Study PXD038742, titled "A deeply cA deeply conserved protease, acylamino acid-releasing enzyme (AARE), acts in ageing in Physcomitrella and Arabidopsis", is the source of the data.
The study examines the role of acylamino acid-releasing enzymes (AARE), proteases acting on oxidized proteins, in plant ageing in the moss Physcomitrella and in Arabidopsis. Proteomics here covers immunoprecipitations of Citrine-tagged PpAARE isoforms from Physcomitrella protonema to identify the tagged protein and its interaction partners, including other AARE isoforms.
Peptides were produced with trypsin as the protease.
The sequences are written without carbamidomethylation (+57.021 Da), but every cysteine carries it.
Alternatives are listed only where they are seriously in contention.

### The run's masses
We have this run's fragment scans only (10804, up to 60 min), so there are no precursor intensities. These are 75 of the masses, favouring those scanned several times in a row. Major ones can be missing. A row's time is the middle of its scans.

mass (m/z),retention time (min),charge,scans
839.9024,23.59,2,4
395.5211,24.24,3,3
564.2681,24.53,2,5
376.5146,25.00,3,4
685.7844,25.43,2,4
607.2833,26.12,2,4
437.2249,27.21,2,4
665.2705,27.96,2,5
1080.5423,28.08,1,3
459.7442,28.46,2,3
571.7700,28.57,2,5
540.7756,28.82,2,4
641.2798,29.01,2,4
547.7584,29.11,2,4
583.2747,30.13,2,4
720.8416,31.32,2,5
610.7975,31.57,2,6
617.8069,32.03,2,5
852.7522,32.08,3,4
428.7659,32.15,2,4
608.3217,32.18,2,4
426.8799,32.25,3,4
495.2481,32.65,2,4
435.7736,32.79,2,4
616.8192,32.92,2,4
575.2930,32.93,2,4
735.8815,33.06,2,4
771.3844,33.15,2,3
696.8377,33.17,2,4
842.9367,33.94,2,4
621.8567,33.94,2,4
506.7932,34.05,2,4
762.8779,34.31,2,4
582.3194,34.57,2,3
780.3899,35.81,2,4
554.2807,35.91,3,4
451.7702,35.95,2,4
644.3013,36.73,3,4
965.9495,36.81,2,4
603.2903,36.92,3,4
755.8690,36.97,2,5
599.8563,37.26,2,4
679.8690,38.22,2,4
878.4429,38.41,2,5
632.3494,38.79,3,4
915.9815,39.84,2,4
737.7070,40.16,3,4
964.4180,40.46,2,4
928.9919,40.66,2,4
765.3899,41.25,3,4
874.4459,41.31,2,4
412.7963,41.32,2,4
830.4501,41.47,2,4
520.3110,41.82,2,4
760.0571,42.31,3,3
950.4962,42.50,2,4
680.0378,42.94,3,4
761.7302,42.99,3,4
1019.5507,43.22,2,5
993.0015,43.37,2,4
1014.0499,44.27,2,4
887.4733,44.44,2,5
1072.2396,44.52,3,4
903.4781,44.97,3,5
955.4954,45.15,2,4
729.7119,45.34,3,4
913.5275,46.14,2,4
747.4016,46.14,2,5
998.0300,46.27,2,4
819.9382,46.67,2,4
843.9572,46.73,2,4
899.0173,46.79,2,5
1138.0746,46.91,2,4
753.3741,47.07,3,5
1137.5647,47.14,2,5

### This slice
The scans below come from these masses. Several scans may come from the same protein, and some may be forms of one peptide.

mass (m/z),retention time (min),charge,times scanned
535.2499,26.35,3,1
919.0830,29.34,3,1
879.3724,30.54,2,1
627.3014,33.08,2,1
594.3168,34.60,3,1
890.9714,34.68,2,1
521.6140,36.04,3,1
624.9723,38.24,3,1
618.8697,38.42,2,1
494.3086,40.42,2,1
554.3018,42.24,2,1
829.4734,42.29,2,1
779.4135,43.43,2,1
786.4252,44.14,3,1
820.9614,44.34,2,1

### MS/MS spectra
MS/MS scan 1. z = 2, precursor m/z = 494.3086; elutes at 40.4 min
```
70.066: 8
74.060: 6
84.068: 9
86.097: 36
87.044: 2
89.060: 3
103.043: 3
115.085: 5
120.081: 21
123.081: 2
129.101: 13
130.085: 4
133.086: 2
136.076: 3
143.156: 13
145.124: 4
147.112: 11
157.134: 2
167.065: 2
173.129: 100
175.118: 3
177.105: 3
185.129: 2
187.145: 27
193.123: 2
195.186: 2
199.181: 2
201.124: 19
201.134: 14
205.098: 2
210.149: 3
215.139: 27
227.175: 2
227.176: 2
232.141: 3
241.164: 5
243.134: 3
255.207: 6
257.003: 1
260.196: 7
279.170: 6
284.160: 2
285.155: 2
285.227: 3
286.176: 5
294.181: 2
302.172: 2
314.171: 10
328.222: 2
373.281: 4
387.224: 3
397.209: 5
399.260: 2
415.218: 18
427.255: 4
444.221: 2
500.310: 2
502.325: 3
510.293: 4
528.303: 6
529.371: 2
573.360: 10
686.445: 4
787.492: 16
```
Explained peaks: a(2) = 173.129; immonium L/I = 86.097; internal-TI = 215.139; internal-TI-CO = 187.145; b(2) = 201.124; internal-TIAE = 415.218; y(7) = 787.492; y(1)-H2O = 129.101; y(1) = 147.112; y(5) = 573.360; internal-IAE = 314.171; y(2) = 260.196; a(1) = 74.060; internal-TIA = 286.176; y(3) = 373.281; y(1)-NH3 = 130.085; y(6) = 686.445; internal-IAEI = 427.255; y(4) = 502.325; internal-EI = 243.134; b(3)-H2O = 284.160; internal-IA = 185.129; internal-II = 227.176; b(3) = 302.172; internal-II-CO = 199.181; internal-IA-CO = 157.134
Candidate peptides: {"TVTIAEIIK": "high, 99%"}
Protein: DNA/RNA-binding protein Alba-like domain-containing protein (LOC112276934, A9RMZ2, Physcomitrium patens)

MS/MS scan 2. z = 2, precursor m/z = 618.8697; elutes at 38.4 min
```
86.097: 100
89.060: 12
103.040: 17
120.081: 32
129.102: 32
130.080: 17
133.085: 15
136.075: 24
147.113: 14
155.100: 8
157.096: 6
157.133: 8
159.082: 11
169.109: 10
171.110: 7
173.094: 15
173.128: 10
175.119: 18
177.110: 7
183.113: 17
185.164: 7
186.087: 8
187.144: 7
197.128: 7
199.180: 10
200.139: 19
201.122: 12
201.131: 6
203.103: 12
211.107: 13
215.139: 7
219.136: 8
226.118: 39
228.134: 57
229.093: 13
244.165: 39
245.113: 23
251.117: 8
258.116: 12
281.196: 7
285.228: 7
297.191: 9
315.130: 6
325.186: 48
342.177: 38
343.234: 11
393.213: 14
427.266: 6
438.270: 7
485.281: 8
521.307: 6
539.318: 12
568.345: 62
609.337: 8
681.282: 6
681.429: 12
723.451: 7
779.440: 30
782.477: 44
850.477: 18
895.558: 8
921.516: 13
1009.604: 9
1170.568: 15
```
Explained peaks: immonium L/I = 86.097; y(5) = 568.345; b(2) = 228.134; internal-PQV = 325.186; y(7) = 782.477; y(2) = 244.165; b(3) = 342.177; y(1)-H2O = 129.102; a(2) = 200.139; y(1) = 147.113; b(2)-NH3 = 211.107; y(6) = 681.429; y(3) = 343.234; y(9) = 1009.604; y(8) = 895.558; internal-LPQV = 438.270
Candidate peptides: {"LNNITLPQVPK": "high, 99%"}
Protein: 6-phosphogluconate dehydrogenase NADP-binding domain-containing protein (LOC112281279, A0A2K1KPQ4, Physcomitrium patens)

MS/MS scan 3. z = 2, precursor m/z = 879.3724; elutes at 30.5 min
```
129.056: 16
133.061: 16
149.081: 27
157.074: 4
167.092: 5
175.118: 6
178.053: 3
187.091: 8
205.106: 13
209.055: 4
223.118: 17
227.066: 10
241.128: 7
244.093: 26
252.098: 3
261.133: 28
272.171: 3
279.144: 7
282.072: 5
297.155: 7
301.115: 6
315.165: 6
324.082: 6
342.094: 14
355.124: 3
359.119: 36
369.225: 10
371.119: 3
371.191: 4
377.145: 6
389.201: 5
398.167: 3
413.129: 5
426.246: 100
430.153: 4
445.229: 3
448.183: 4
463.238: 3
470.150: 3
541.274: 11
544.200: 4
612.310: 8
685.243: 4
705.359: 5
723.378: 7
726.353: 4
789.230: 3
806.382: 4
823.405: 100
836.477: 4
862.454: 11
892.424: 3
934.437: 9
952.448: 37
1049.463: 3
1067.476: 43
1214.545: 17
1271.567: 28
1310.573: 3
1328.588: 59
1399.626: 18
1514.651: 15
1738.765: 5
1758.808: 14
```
Explained peaks: y(4) = 426.246; y(8) = 823.405; y(13) = 1328.588; y(10) = 1067.476; y(9) = 952.448; b(3) = 359.119; y(12) = 1271.567; b(2) = 244.093; y(14) = 1399.626; y(11) = 1214.545; y(15) = 1514.651; b(3)-NH3 = 342.094; y(5) = 541.274; y(3) = 369.225; b(2)-NH3 = 227.066; y(9)-H2O = 934.437; y(6) = 612.310; y(1) = 175.118; internal-NAD = 301.115; internal-GGFD = 377.145; b(4)-NH3 = 413.129; y(8)-NH3 = 806.382; b(6) = 544.200; y(7) = 726.353; b(4) = 430.153; y(13)-H2O = 1310.573; b(5)-NH3 = 470.150; y(10)-H2O = 1049.463; y(2) = 272.171; internal-PNAD = 398.167
Candidate peptides: {"DQDAGGFDEPNADGPPR": "high, 99%"}
Protein: DNA/RNA-binding protein Alba-like domain-containing protein (LOC112276934, A9RMZ2, Physcomitrium patens)

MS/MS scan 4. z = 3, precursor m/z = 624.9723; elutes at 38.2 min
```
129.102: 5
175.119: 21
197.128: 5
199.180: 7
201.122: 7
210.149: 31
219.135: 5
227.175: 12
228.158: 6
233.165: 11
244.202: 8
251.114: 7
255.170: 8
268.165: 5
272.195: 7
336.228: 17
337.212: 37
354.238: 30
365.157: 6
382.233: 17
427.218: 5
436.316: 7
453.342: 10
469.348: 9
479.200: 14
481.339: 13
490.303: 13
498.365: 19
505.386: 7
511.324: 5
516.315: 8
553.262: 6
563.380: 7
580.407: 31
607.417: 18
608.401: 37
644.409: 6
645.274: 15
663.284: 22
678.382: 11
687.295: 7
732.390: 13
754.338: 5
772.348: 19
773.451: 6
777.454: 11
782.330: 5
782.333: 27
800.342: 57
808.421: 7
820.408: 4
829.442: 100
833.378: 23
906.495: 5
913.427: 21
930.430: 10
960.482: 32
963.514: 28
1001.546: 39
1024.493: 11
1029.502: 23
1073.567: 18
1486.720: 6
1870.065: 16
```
Explained peaks: y(7) = 829.442; b(7) = 800.342; y(8) = 960.482; b(7)-H2O = 782.333; b(6) = 663.284; b(8) = 913.427; y(1) = 175.119; a(7) = 772.348; y(9) = 1073.567; b(6)-H2O = 645.274; b(4) = 479.200; y(6) = 732.390; y(4) = 516.315; b(2) = 251.114; b(3) = 365.157; internal-PSEL = 427.218
Candidate peptides: {"(+42.01)-AHNNPSHLMPSELIDR": "high, 99%"}
Protein: U6 snRNA-associated Sm-like protein LSm5 (LSM5, A0A7I4BU89, Physcomitrium patens)
Probable co-eluting peptide: ATLGEVSTPFVK (2+), giving y(4) = 490.303; y(6) = 678.382; y(7) = 777.454; y(8) = 906.495; y(9) = 963.514

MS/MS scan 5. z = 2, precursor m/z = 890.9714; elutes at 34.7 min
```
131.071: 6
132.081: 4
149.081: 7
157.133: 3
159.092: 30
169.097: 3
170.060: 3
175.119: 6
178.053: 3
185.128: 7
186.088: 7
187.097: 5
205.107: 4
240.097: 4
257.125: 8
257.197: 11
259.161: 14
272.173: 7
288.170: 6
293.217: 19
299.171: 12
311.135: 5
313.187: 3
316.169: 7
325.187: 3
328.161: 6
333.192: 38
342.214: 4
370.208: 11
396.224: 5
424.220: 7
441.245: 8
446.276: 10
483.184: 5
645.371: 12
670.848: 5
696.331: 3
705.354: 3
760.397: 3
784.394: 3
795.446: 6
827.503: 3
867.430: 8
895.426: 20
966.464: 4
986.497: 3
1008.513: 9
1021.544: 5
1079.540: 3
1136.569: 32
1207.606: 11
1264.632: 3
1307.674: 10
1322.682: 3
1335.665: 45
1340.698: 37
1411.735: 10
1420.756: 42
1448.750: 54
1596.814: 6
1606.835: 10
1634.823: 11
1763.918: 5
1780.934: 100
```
Explained peaks: p = 1780.934; b(14) = 1448.750; b(13) = 1335.665; a(14) = 1420.756; y(2) = 333.192; y(11) = 1340.698; b(11) = 1136.569; immonium W = 159.092; y(5) = 645.371; b(3) = 299.171; b(15) = 1634.823; b(12) = 1207.606; b(4) = 370.208; a(13) = 1307.674; a(15) = 1606.835; y(3) = 446.276; y(12) = 1411.735; b(5) = 441.245; internal-ANA = 257.125; internal-AN = 186.088; y(2)-NH3 = 316.169; b(5)-NH3 = 424.220; b(2) = 185.128; internal-ANAA = 328.161; b(8) = 795.446; y(14) = 1596.814; y(11)++ = 670.848; b(10) = 1021.544; a(4) = 342.214; y(11)-H2O = 1322.682; y(6) = 760.397; internal-PTRPED = 696.331; y(8) = 986.497; a(2) = 157.133; internal-AP = 169.097; internal-AQL = 313.187
Candidate peptides: {"LANAAPTRPEDAQLWK": "high, 99%"}
Protein: GYF domain-containing protein (LOC112289848, A0A2K1LBS8, Physcomitrium patens)

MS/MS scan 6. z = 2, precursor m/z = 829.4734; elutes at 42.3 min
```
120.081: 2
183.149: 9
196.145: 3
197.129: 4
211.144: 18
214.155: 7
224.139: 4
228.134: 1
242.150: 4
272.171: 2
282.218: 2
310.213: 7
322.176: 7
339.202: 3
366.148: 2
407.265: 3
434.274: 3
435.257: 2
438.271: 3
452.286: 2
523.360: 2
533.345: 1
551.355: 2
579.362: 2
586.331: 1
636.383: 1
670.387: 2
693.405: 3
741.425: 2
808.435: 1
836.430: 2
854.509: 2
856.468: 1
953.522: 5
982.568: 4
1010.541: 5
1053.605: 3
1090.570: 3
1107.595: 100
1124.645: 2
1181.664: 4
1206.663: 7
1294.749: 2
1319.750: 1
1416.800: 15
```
Explained peaks: y(11) = 1107.595; internal-LP = 211.144; y(14) = 1416.800; internal-LP-CO = 183.149; a(2) = 214.155; internal-PLV = 310.213; b(3)-NH3 = 322.176; y(12) = 1206.663; y(9) = 953.522; y(10) = 1010.541; internal-VP = 197.129; b(2) = 242.150; b(2)-H2O = 224.139; b(4)-H2O = 434.274; y(7) = 693.405; b(3) = 339.202; y(11)-NH3 = 1090.570; internal-PLVP = 407.265; b(5) = 551.355; y(5) = 579.362; b(4) = 452.286; b(4)-NH3 = 435.257; y(2) = 272.171; a(5) = 523.360; y(13) = 1319.750; b(5)-H2O = 533.345; y(6) = 636.383; y(8) = 856.468
Candidate peptides: {"QLPLVPGPYGGPPIPR": "high, 99%"}
Protein: GYF domain-containing protein (LOC112289848, A0A2K1LBS8, Physcomitrium patens)
Probable co-eluting peptide: FAM(+15.99)LGAAGAIAPEVLGR (2+), giving b(3) = 366.148; y(6) = 670.387; y(7) = 741.425; y(8) = 854.509; y(10) = 982.568; y(11) = 1053.605; y(12) = 1124.645; y(13) = 1181.664; y(14) = 1294.749

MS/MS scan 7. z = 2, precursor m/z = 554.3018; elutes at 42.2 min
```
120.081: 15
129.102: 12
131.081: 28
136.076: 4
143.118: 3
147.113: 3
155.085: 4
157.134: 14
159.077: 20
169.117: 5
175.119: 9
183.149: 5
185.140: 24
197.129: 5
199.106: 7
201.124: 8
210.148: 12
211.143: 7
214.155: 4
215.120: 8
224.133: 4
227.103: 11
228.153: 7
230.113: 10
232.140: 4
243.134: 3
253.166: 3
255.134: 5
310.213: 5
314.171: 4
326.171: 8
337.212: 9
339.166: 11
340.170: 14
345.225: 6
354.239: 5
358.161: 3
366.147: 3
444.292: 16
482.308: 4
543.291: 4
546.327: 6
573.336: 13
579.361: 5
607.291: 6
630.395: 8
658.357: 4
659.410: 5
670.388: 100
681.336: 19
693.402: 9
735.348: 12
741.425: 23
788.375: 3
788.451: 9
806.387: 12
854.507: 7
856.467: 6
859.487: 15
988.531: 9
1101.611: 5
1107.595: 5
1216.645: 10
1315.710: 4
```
Against scan 6, the neutral mass is about 550.34 Da lighter. Shared peaks include scan 6's y(5), y(7) and y(8).
Explained peaks: y(1) = 175.119; y(7) = 693.402; y(8) = 856.467; y(5) = 579.361; p = 1107.595; immonium Y = 136.076; y(4) = 482.308
Candidate peptides: {"PGPYGGPPIPR": "fairly high, 85%"}
Protein: GYF domain-containing protein (LOC112289848, A0A2K1LBS8, Physcomitrium patens)

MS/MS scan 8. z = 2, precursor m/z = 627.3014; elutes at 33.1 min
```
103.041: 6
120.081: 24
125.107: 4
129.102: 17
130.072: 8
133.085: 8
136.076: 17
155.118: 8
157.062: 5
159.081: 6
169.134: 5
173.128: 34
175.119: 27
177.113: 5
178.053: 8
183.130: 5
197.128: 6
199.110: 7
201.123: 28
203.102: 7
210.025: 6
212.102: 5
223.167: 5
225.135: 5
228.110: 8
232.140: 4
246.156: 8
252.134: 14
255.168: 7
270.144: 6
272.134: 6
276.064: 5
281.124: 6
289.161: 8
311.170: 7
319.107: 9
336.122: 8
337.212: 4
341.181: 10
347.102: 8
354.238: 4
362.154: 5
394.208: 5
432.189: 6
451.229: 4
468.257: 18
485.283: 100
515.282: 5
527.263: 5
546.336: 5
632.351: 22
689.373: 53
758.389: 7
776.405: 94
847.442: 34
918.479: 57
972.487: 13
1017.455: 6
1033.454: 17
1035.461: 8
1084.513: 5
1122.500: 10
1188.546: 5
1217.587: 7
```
Explained peaks: no ion series assigned
Candidate peptides: no peptide assigned

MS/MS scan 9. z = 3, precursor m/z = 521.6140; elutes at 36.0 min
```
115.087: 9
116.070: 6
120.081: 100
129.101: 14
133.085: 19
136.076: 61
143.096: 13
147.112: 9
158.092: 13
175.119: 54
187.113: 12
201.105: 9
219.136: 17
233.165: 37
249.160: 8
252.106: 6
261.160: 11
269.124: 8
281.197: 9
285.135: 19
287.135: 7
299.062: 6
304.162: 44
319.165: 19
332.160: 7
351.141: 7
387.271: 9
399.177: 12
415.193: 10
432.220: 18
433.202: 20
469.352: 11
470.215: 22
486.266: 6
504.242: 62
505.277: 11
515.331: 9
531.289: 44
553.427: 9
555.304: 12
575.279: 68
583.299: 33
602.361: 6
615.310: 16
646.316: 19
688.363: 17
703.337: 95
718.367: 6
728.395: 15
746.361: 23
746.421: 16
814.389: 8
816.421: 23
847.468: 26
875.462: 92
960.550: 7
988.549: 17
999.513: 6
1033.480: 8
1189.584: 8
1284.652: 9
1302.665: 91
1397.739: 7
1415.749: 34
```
Explained peaks: immonium F = 120.081; b(7) = 875.462; y(11) = 1302.665; y(5) = 575.279; y(4) = 504.242; y(1) = 175.119; y(2) = 304.162; a(2) = 233.165; y(12) = 1415.749; a(7) = 847.468; y(3) = 433.202; b(8) = 988.549; y(6) = 688.363; b(6) = 746.421; y(1)-NH3 = 158.092; b(2) = 261.160; y(3)-H2O = 415.193; y(11)-H2O = 1284.652; y(9) = 1033.480; y(10) = 1189.584; y(12)-H2O = 1397.739; y(2)-NH3 = 287.135; a(8) = 960.550; b(8)-NH3++ = 486.266
Candidate peptides: {"FLLRSEELAAEER": "fairly high, 90%"}
Protein: GYF domain-containing protein (LOC112289848, A0A2K1LBS8, Physcomitrium patens)

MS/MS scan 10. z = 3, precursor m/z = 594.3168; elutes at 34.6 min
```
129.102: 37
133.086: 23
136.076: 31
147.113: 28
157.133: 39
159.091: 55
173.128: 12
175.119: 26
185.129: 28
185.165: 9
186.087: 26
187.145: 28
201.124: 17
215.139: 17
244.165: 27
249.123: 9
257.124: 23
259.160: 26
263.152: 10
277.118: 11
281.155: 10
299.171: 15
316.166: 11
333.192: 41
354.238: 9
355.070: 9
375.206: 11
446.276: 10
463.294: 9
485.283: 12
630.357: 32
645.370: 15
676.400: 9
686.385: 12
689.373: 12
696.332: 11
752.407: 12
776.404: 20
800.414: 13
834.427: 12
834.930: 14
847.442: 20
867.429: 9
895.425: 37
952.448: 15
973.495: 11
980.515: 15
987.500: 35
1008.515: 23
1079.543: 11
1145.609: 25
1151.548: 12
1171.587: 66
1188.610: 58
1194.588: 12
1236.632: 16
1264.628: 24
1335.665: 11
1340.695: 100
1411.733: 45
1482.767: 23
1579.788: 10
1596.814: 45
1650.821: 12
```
Same neutral mass as scan 5, in a different charge state and at about the same time. Recurring here: scan 5's b(3), b(13), y(2), y(3), y(5), y(11), y(12) and y(14).
Explained peaks: y(11) = 1340.695; immonium W = 159.091; y(14) = 1596.814; y(12) = 1411.733; y(2) = 333.192; a(2) = 157.133; y(1)-H2O = 129.102; b(2) = 185.129; y(1) = 147.113; y(13) = 1482.767; internal-ANA = 257.124; b(3) = 299.171; y(5) = 645.370; y(15)++ 13C = 834.930; y(15)++ = 834.427; y(15)-NH3 = 1650.821; internal-PTRPED = 696.332; b(13) = 1335.665; y(2)-NH3 = 316.166; y(3) = 446.276; y(14)-NH3 = 1579.788
Candidate peptides: {"LANAAPTRPEDAQLWK": "high, 99%"}
Protein: GYF domain-containing protein (LOC112289848, A0A2K1LBS8, Physcomitrium patens)

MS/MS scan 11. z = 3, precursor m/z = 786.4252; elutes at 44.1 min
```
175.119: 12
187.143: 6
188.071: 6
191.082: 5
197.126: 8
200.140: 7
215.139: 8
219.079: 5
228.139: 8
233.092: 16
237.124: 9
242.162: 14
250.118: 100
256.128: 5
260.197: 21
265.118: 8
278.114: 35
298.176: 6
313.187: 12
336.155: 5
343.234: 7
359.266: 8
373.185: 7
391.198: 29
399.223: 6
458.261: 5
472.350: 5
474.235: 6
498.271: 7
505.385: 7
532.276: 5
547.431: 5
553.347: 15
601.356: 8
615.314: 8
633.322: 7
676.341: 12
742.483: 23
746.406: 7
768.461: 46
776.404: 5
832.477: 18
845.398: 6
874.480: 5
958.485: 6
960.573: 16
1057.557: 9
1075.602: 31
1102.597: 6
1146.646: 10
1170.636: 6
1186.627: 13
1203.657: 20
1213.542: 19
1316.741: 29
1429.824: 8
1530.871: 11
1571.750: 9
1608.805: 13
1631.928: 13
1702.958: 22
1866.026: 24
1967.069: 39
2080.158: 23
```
Explained peaks: a(2) = 250.118; y(18) = 1967.069; b(2) = 278.114; y(10) = 1075.602; b(3) = 391.198; y(12) = 1316.741; y(17) = 1866.026; y(19) = 2080.158; y(16) = 1702.958; y(2) = 260.197; y(11) = 1203.657; y(8) = 832.477; y(9) = 960.573; y(15) = 1631.928; y(11)-NH3 = 1186.627; y(14) = 1530.871; internal-TY-CO = 237.124; internal-IT = 215.139; internal-IT-H2O = 197.126; internal-TY = 265.118; y(3) = 359.266; y(13) = 1429.824; b(3)-H2O = 373.185; b(4)-H2O = 474.235; internal-IT-CO = 187.143; y(4) = 472.350; internal-TYA = 336.155
Candidate peptides: {"NYITYATTLLQDKGSSEIVLK": "high, 99%"}
Protein: DNA/RNA-binding protein Alba-like domain-containing protein (LOC112276934, A9RMZ2, Physcomitrium patens)

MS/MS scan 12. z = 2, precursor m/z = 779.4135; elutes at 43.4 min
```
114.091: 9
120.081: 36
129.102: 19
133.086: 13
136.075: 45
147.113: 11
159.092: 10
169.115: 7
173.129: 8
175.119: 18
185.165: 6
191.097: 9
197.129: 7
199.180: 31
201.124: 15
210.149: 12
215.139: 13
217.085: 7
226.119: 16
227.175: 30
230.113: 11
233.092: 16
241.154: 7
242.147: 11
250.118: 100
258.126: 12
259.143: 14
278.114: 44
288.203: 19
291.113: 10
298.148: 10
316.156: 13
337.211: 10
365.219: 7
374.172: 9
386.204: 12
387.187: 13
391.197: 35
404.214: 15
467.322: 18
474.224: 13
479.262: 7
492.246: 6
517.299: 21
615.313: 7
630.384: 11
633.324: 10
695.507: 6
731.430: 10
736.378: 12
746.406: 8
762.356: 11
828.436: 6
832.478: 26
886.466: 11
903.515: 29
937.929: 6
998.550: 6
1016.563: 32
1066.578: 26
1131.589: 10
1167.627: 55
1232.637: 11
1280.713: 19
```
Explained peaks: a(2) = 250.118; y(10) = 1167.627; immonium Y = 136.075; b(2) = 278.114; b(3) = 391.197; internal-LL-CO = 199.180; internal-LL = 227.175; y(8) = 903.515; y(9) = 1066.578; y(7) = 832.478; y(4) = 517.299; y(1)-H2O = 129.102; y(11) = 1280.713; y(3) = 404.214; y(3)-NH3 = 387.187; internal-IT = 215.139; y(3)-H2O = 386.204; y(5) = 630.384; y(1) = 147.113; y(6) = 731.430; b(3)-NH3 = 374.172; internal-IT-H2O = 197.129; b(4) = 492.246
Candidate peptides: {"NYITYATTLLQEK": "high, 99%"}
Protein: a variant or close relative of DNA/RNA-binding protein Alba-like domain-containing protein (LOC112276934, A9RMZ2, Physcomitrium patens)

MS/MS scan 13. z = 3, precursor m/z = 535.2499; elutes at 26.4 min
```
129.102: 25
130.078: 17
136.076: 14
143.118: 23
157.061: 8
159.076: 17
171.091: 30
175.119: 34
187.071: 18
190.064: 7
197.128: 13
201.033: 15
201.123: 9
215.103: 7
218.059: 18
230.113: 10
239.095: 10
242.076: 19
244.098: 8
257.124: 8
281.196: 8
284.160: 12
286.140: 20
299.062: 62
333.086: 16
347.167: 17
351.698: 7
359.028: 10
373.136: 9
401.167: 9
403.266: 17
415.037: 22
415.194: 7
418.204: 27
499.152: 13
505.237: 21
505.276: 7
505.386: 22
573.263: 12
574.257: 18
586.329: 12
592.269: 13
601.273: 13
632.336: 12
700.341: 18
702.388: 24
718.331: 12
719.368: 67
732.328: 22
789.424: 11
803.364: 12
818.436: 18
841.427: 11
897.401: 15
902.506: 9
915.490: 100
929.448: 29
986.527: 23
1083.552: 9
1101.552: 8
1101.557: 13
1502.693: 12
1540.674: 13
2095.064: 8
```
Explained peaks: y(10) = 915.490; y(8) = 719.368; y(1)-H2O = 129.102; y(11) = 986.527; internal-DAV = 286.140; b(2) = 218.059; y(9) = 818.436; y(4) = 403.266; b(3) = 333.086; y(7) = 632.336; internal-PVS = 284.160; y(2)-NH3 = 201.123; internal-DAVD = 401.167; y(12) = 1101.552; a(2) = 190.064
Candidate peptides: {"GCDAVDAPVSGGDKGAK": "high, 99%"}
Protein: 6-phosphogluconate dehydrogenase NADP-binding domain-containing protein (LOC112281279, A0A2K1KPQ4, Physcomitrium patens)

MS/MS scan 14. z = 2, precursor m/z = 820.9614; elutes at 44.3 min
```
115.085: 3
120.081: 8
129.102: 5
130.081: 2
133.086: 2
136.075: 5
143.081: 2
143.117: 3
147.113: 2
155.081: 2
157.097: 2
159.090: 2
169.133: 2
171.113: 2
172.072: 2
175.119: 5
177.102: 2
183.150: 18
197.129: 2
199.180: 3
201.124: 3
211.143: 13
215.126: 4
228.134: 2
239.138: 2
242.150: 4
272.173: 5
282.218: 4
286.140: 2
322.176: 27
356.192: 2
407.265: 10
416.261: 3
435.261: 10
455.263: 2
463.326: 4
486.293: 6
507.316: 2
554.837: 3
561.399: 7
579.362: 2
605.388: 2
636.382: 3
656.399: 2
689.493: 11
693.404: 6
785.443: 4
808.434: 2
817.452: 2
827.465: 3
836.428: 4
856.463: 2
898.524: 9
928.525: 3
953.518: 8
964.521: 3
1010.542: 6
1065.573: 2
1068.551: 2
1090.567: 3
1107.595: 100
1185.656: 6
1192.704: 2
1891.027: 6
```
Compared with scan 6, this peptide measures about 17.02 Da lighter. The peaks in common include scan 6's y(2), y(5), y(6), y(7), y(8), y(9), y(10) and y(11). Shifted by that mass: that scan's b(3) to 322.176, b(4) to 435.261.
Explained peaks: y(11) = 1107.595; b(3) = 322.176; internal-LP-CO = 183.150; internal-LP = 211.143; a(4) = 407.265; b(4) = 435.261; y(9) = 953.518; y(7) = 693.404; y(10) = 1010.542; y(2) = 272.173; y(1) = 175.119; immonium Y = 136.075; y(6) = 636.382; y(11)-NH3 = 1090.567; y(8) = 856.463; y(5) = 579.362; internal-PG = 155.081; a(2) = 197.129
Candidate peptides: {"(-17.03)-QLPLVPGPYGGPPIPR": "high, 99%"}
Protein: GYF domain-containing protein (LOC112289848, A0A2K1LBS8, Physcomitrium patens)

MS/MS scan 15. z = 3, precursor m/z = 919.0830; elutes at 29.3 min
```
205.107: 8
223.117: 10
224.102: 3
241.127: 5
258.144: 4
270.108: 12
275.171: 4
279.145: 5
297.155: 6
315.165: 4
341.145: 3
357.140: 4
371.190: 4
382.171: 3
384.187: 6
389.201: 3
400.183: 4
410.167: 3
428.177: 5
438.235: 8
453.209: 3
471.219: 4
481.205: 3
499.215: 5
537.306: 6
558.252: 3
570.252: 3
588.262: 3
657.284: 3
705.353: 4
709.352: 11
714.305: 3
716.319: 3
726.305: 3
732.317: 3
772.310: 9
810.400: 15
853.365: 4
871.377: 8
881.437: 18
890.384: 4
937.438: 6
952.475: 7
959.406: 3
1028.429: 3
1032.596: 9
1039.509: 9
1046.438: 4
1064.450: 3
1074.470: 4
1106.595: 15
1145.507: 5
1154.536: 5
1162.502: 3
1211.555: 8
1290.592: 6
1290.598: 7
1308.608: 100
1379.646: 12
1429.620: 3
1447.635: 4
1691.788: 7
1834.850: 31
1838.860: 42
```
Explained peaks: y(13) = 1308.608; y(8) = 881.437; y(7) = 810.400; internal-PGD = 270.108; y(14) = 1379.646; y(6) = 709.352; y(10) = 1039.509; y(12) = 1211.555; y(3) = 438.235; y(18) = 1691.788; y(13)-H2O = 1290.598; y(9) = 952.475; y(4) = 537.306; internal-PSGAA = 384.187; internal-GAAP = 297.155; internal-PGDSAA = 499.215; y(11) = 1154.536; internal-PGDSA = 428.177; b(4) = 400.183; b(12)-H2O = 1046.438; b(17) = 1447.635; b(10) = 890.384; y(2)-NH3 = 258.144; internal-PGDS = 357.140; y(2) = 275.171; b(8)-H2O = 714.305; internal-APGD = 341.145; b(12) = 1064.450; b(4)-H2O = 382.171; b(17)-H2O = 1429.620; b(11)-H2O = 959.406; b(8) = 732.317
Candidate peptides: {"SSQPSSSASASSPSGAAPGDSAATGDVYQK": "high, 98%"}
Protein: GYF domain-containing protein (LOC112289848, A0A2K1LBS8, Physcomitrium patens)

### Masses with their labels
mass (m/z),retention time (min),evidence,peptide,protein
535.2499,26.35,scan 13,GCDAVDAPVSGGDKGAK,6-phosphogluconate dehydrogenase NADP-binding domain-containing protein (A0A2K1KPQ4)
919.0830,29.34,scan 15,SSQPSSSASASSPSGAAPGDSAATGDVYQK,GYF domain-containing protein (A0A2K1LBS8)
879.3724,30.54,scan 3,DQDAGGFDEPNADGPPR,DNA/RNA-binding protein Alba-like domain-containing protein (A9RMZ2)
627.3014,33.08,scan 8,unknown,-
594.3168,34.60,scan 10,LANAAPTRPEDAQLWK,GYF domain-containing protein (A0A2K1LBS8)
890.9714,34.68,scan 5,LANAAPTRPEDAQLWK,GYF domain-containing protein (A0A2K1LBS8)
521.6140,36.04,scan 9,FLLRSEELAAEER,GYF domain-containing protein (A0A2K1LBS8)
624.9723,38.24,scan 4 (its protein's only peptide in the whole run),(+42.01)-AHNNPSHLMPSELIDR,LSM5 (rests on one peptide)
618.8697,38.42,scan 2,LNNITLPQVPK,6-phosphogluconate dehydrogenase NADP-binding domain-containing protein (A0A2K1KPQ4)
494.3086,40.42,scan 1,TVTIAEIIK,DNA/RNA-binding protein Alba-like domain-containing protein (A9RMZ2)
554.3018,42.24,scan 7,PGPYGGPPIPR,GYF domain-containing protein (A0A2K1LBS8)
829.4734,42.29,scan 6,QLPLVPGPYGGPPIPR,GYF domain-containing protein (A0A2K1LBS8)
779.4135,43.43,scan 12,NYITYATTLLQEK,a variant or close relative of DNA/RNA-binding protein Alba-like domain-containing protein (A9RMZ2)
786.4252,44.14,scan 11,NYITYATTLLQDKGSSEIVLK,DNA/RNA-binding protein Alba-like domain-containing protein (A9RMZ2)
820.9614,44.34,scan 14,(-17.03)-QLPLVPGPYGGPPIPR,GYF domain-containing protein (A0A2K1LBS8)

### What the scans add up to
- Scans 1, 3, 11 and 12: 4 peptides of DNA/RNA-binding protein Alba-like domain-containing protein (LOC112276934, A9RMZ2, Physcomitrium patens) or of its close relatives.
- Scans 2 and 13: 2 peptides of 6-phosphogluconate dehydrogenase NADP-binding domain-containing protein (LOC112281279, A0A2K1KPQ4, Physcomitrium patens). These scans cover residues 184-200 and 358-368 of its 368 residues.
- Scans 5, 6, 7, 9, 10, 14 and 15: 5 peptides of GYF domain-containing protein (LOC112289848, A0A2K1LBS8, Physcomitrium patens). These scans cover residues 10-39, 100-112 and 117-148 of its 445 residues.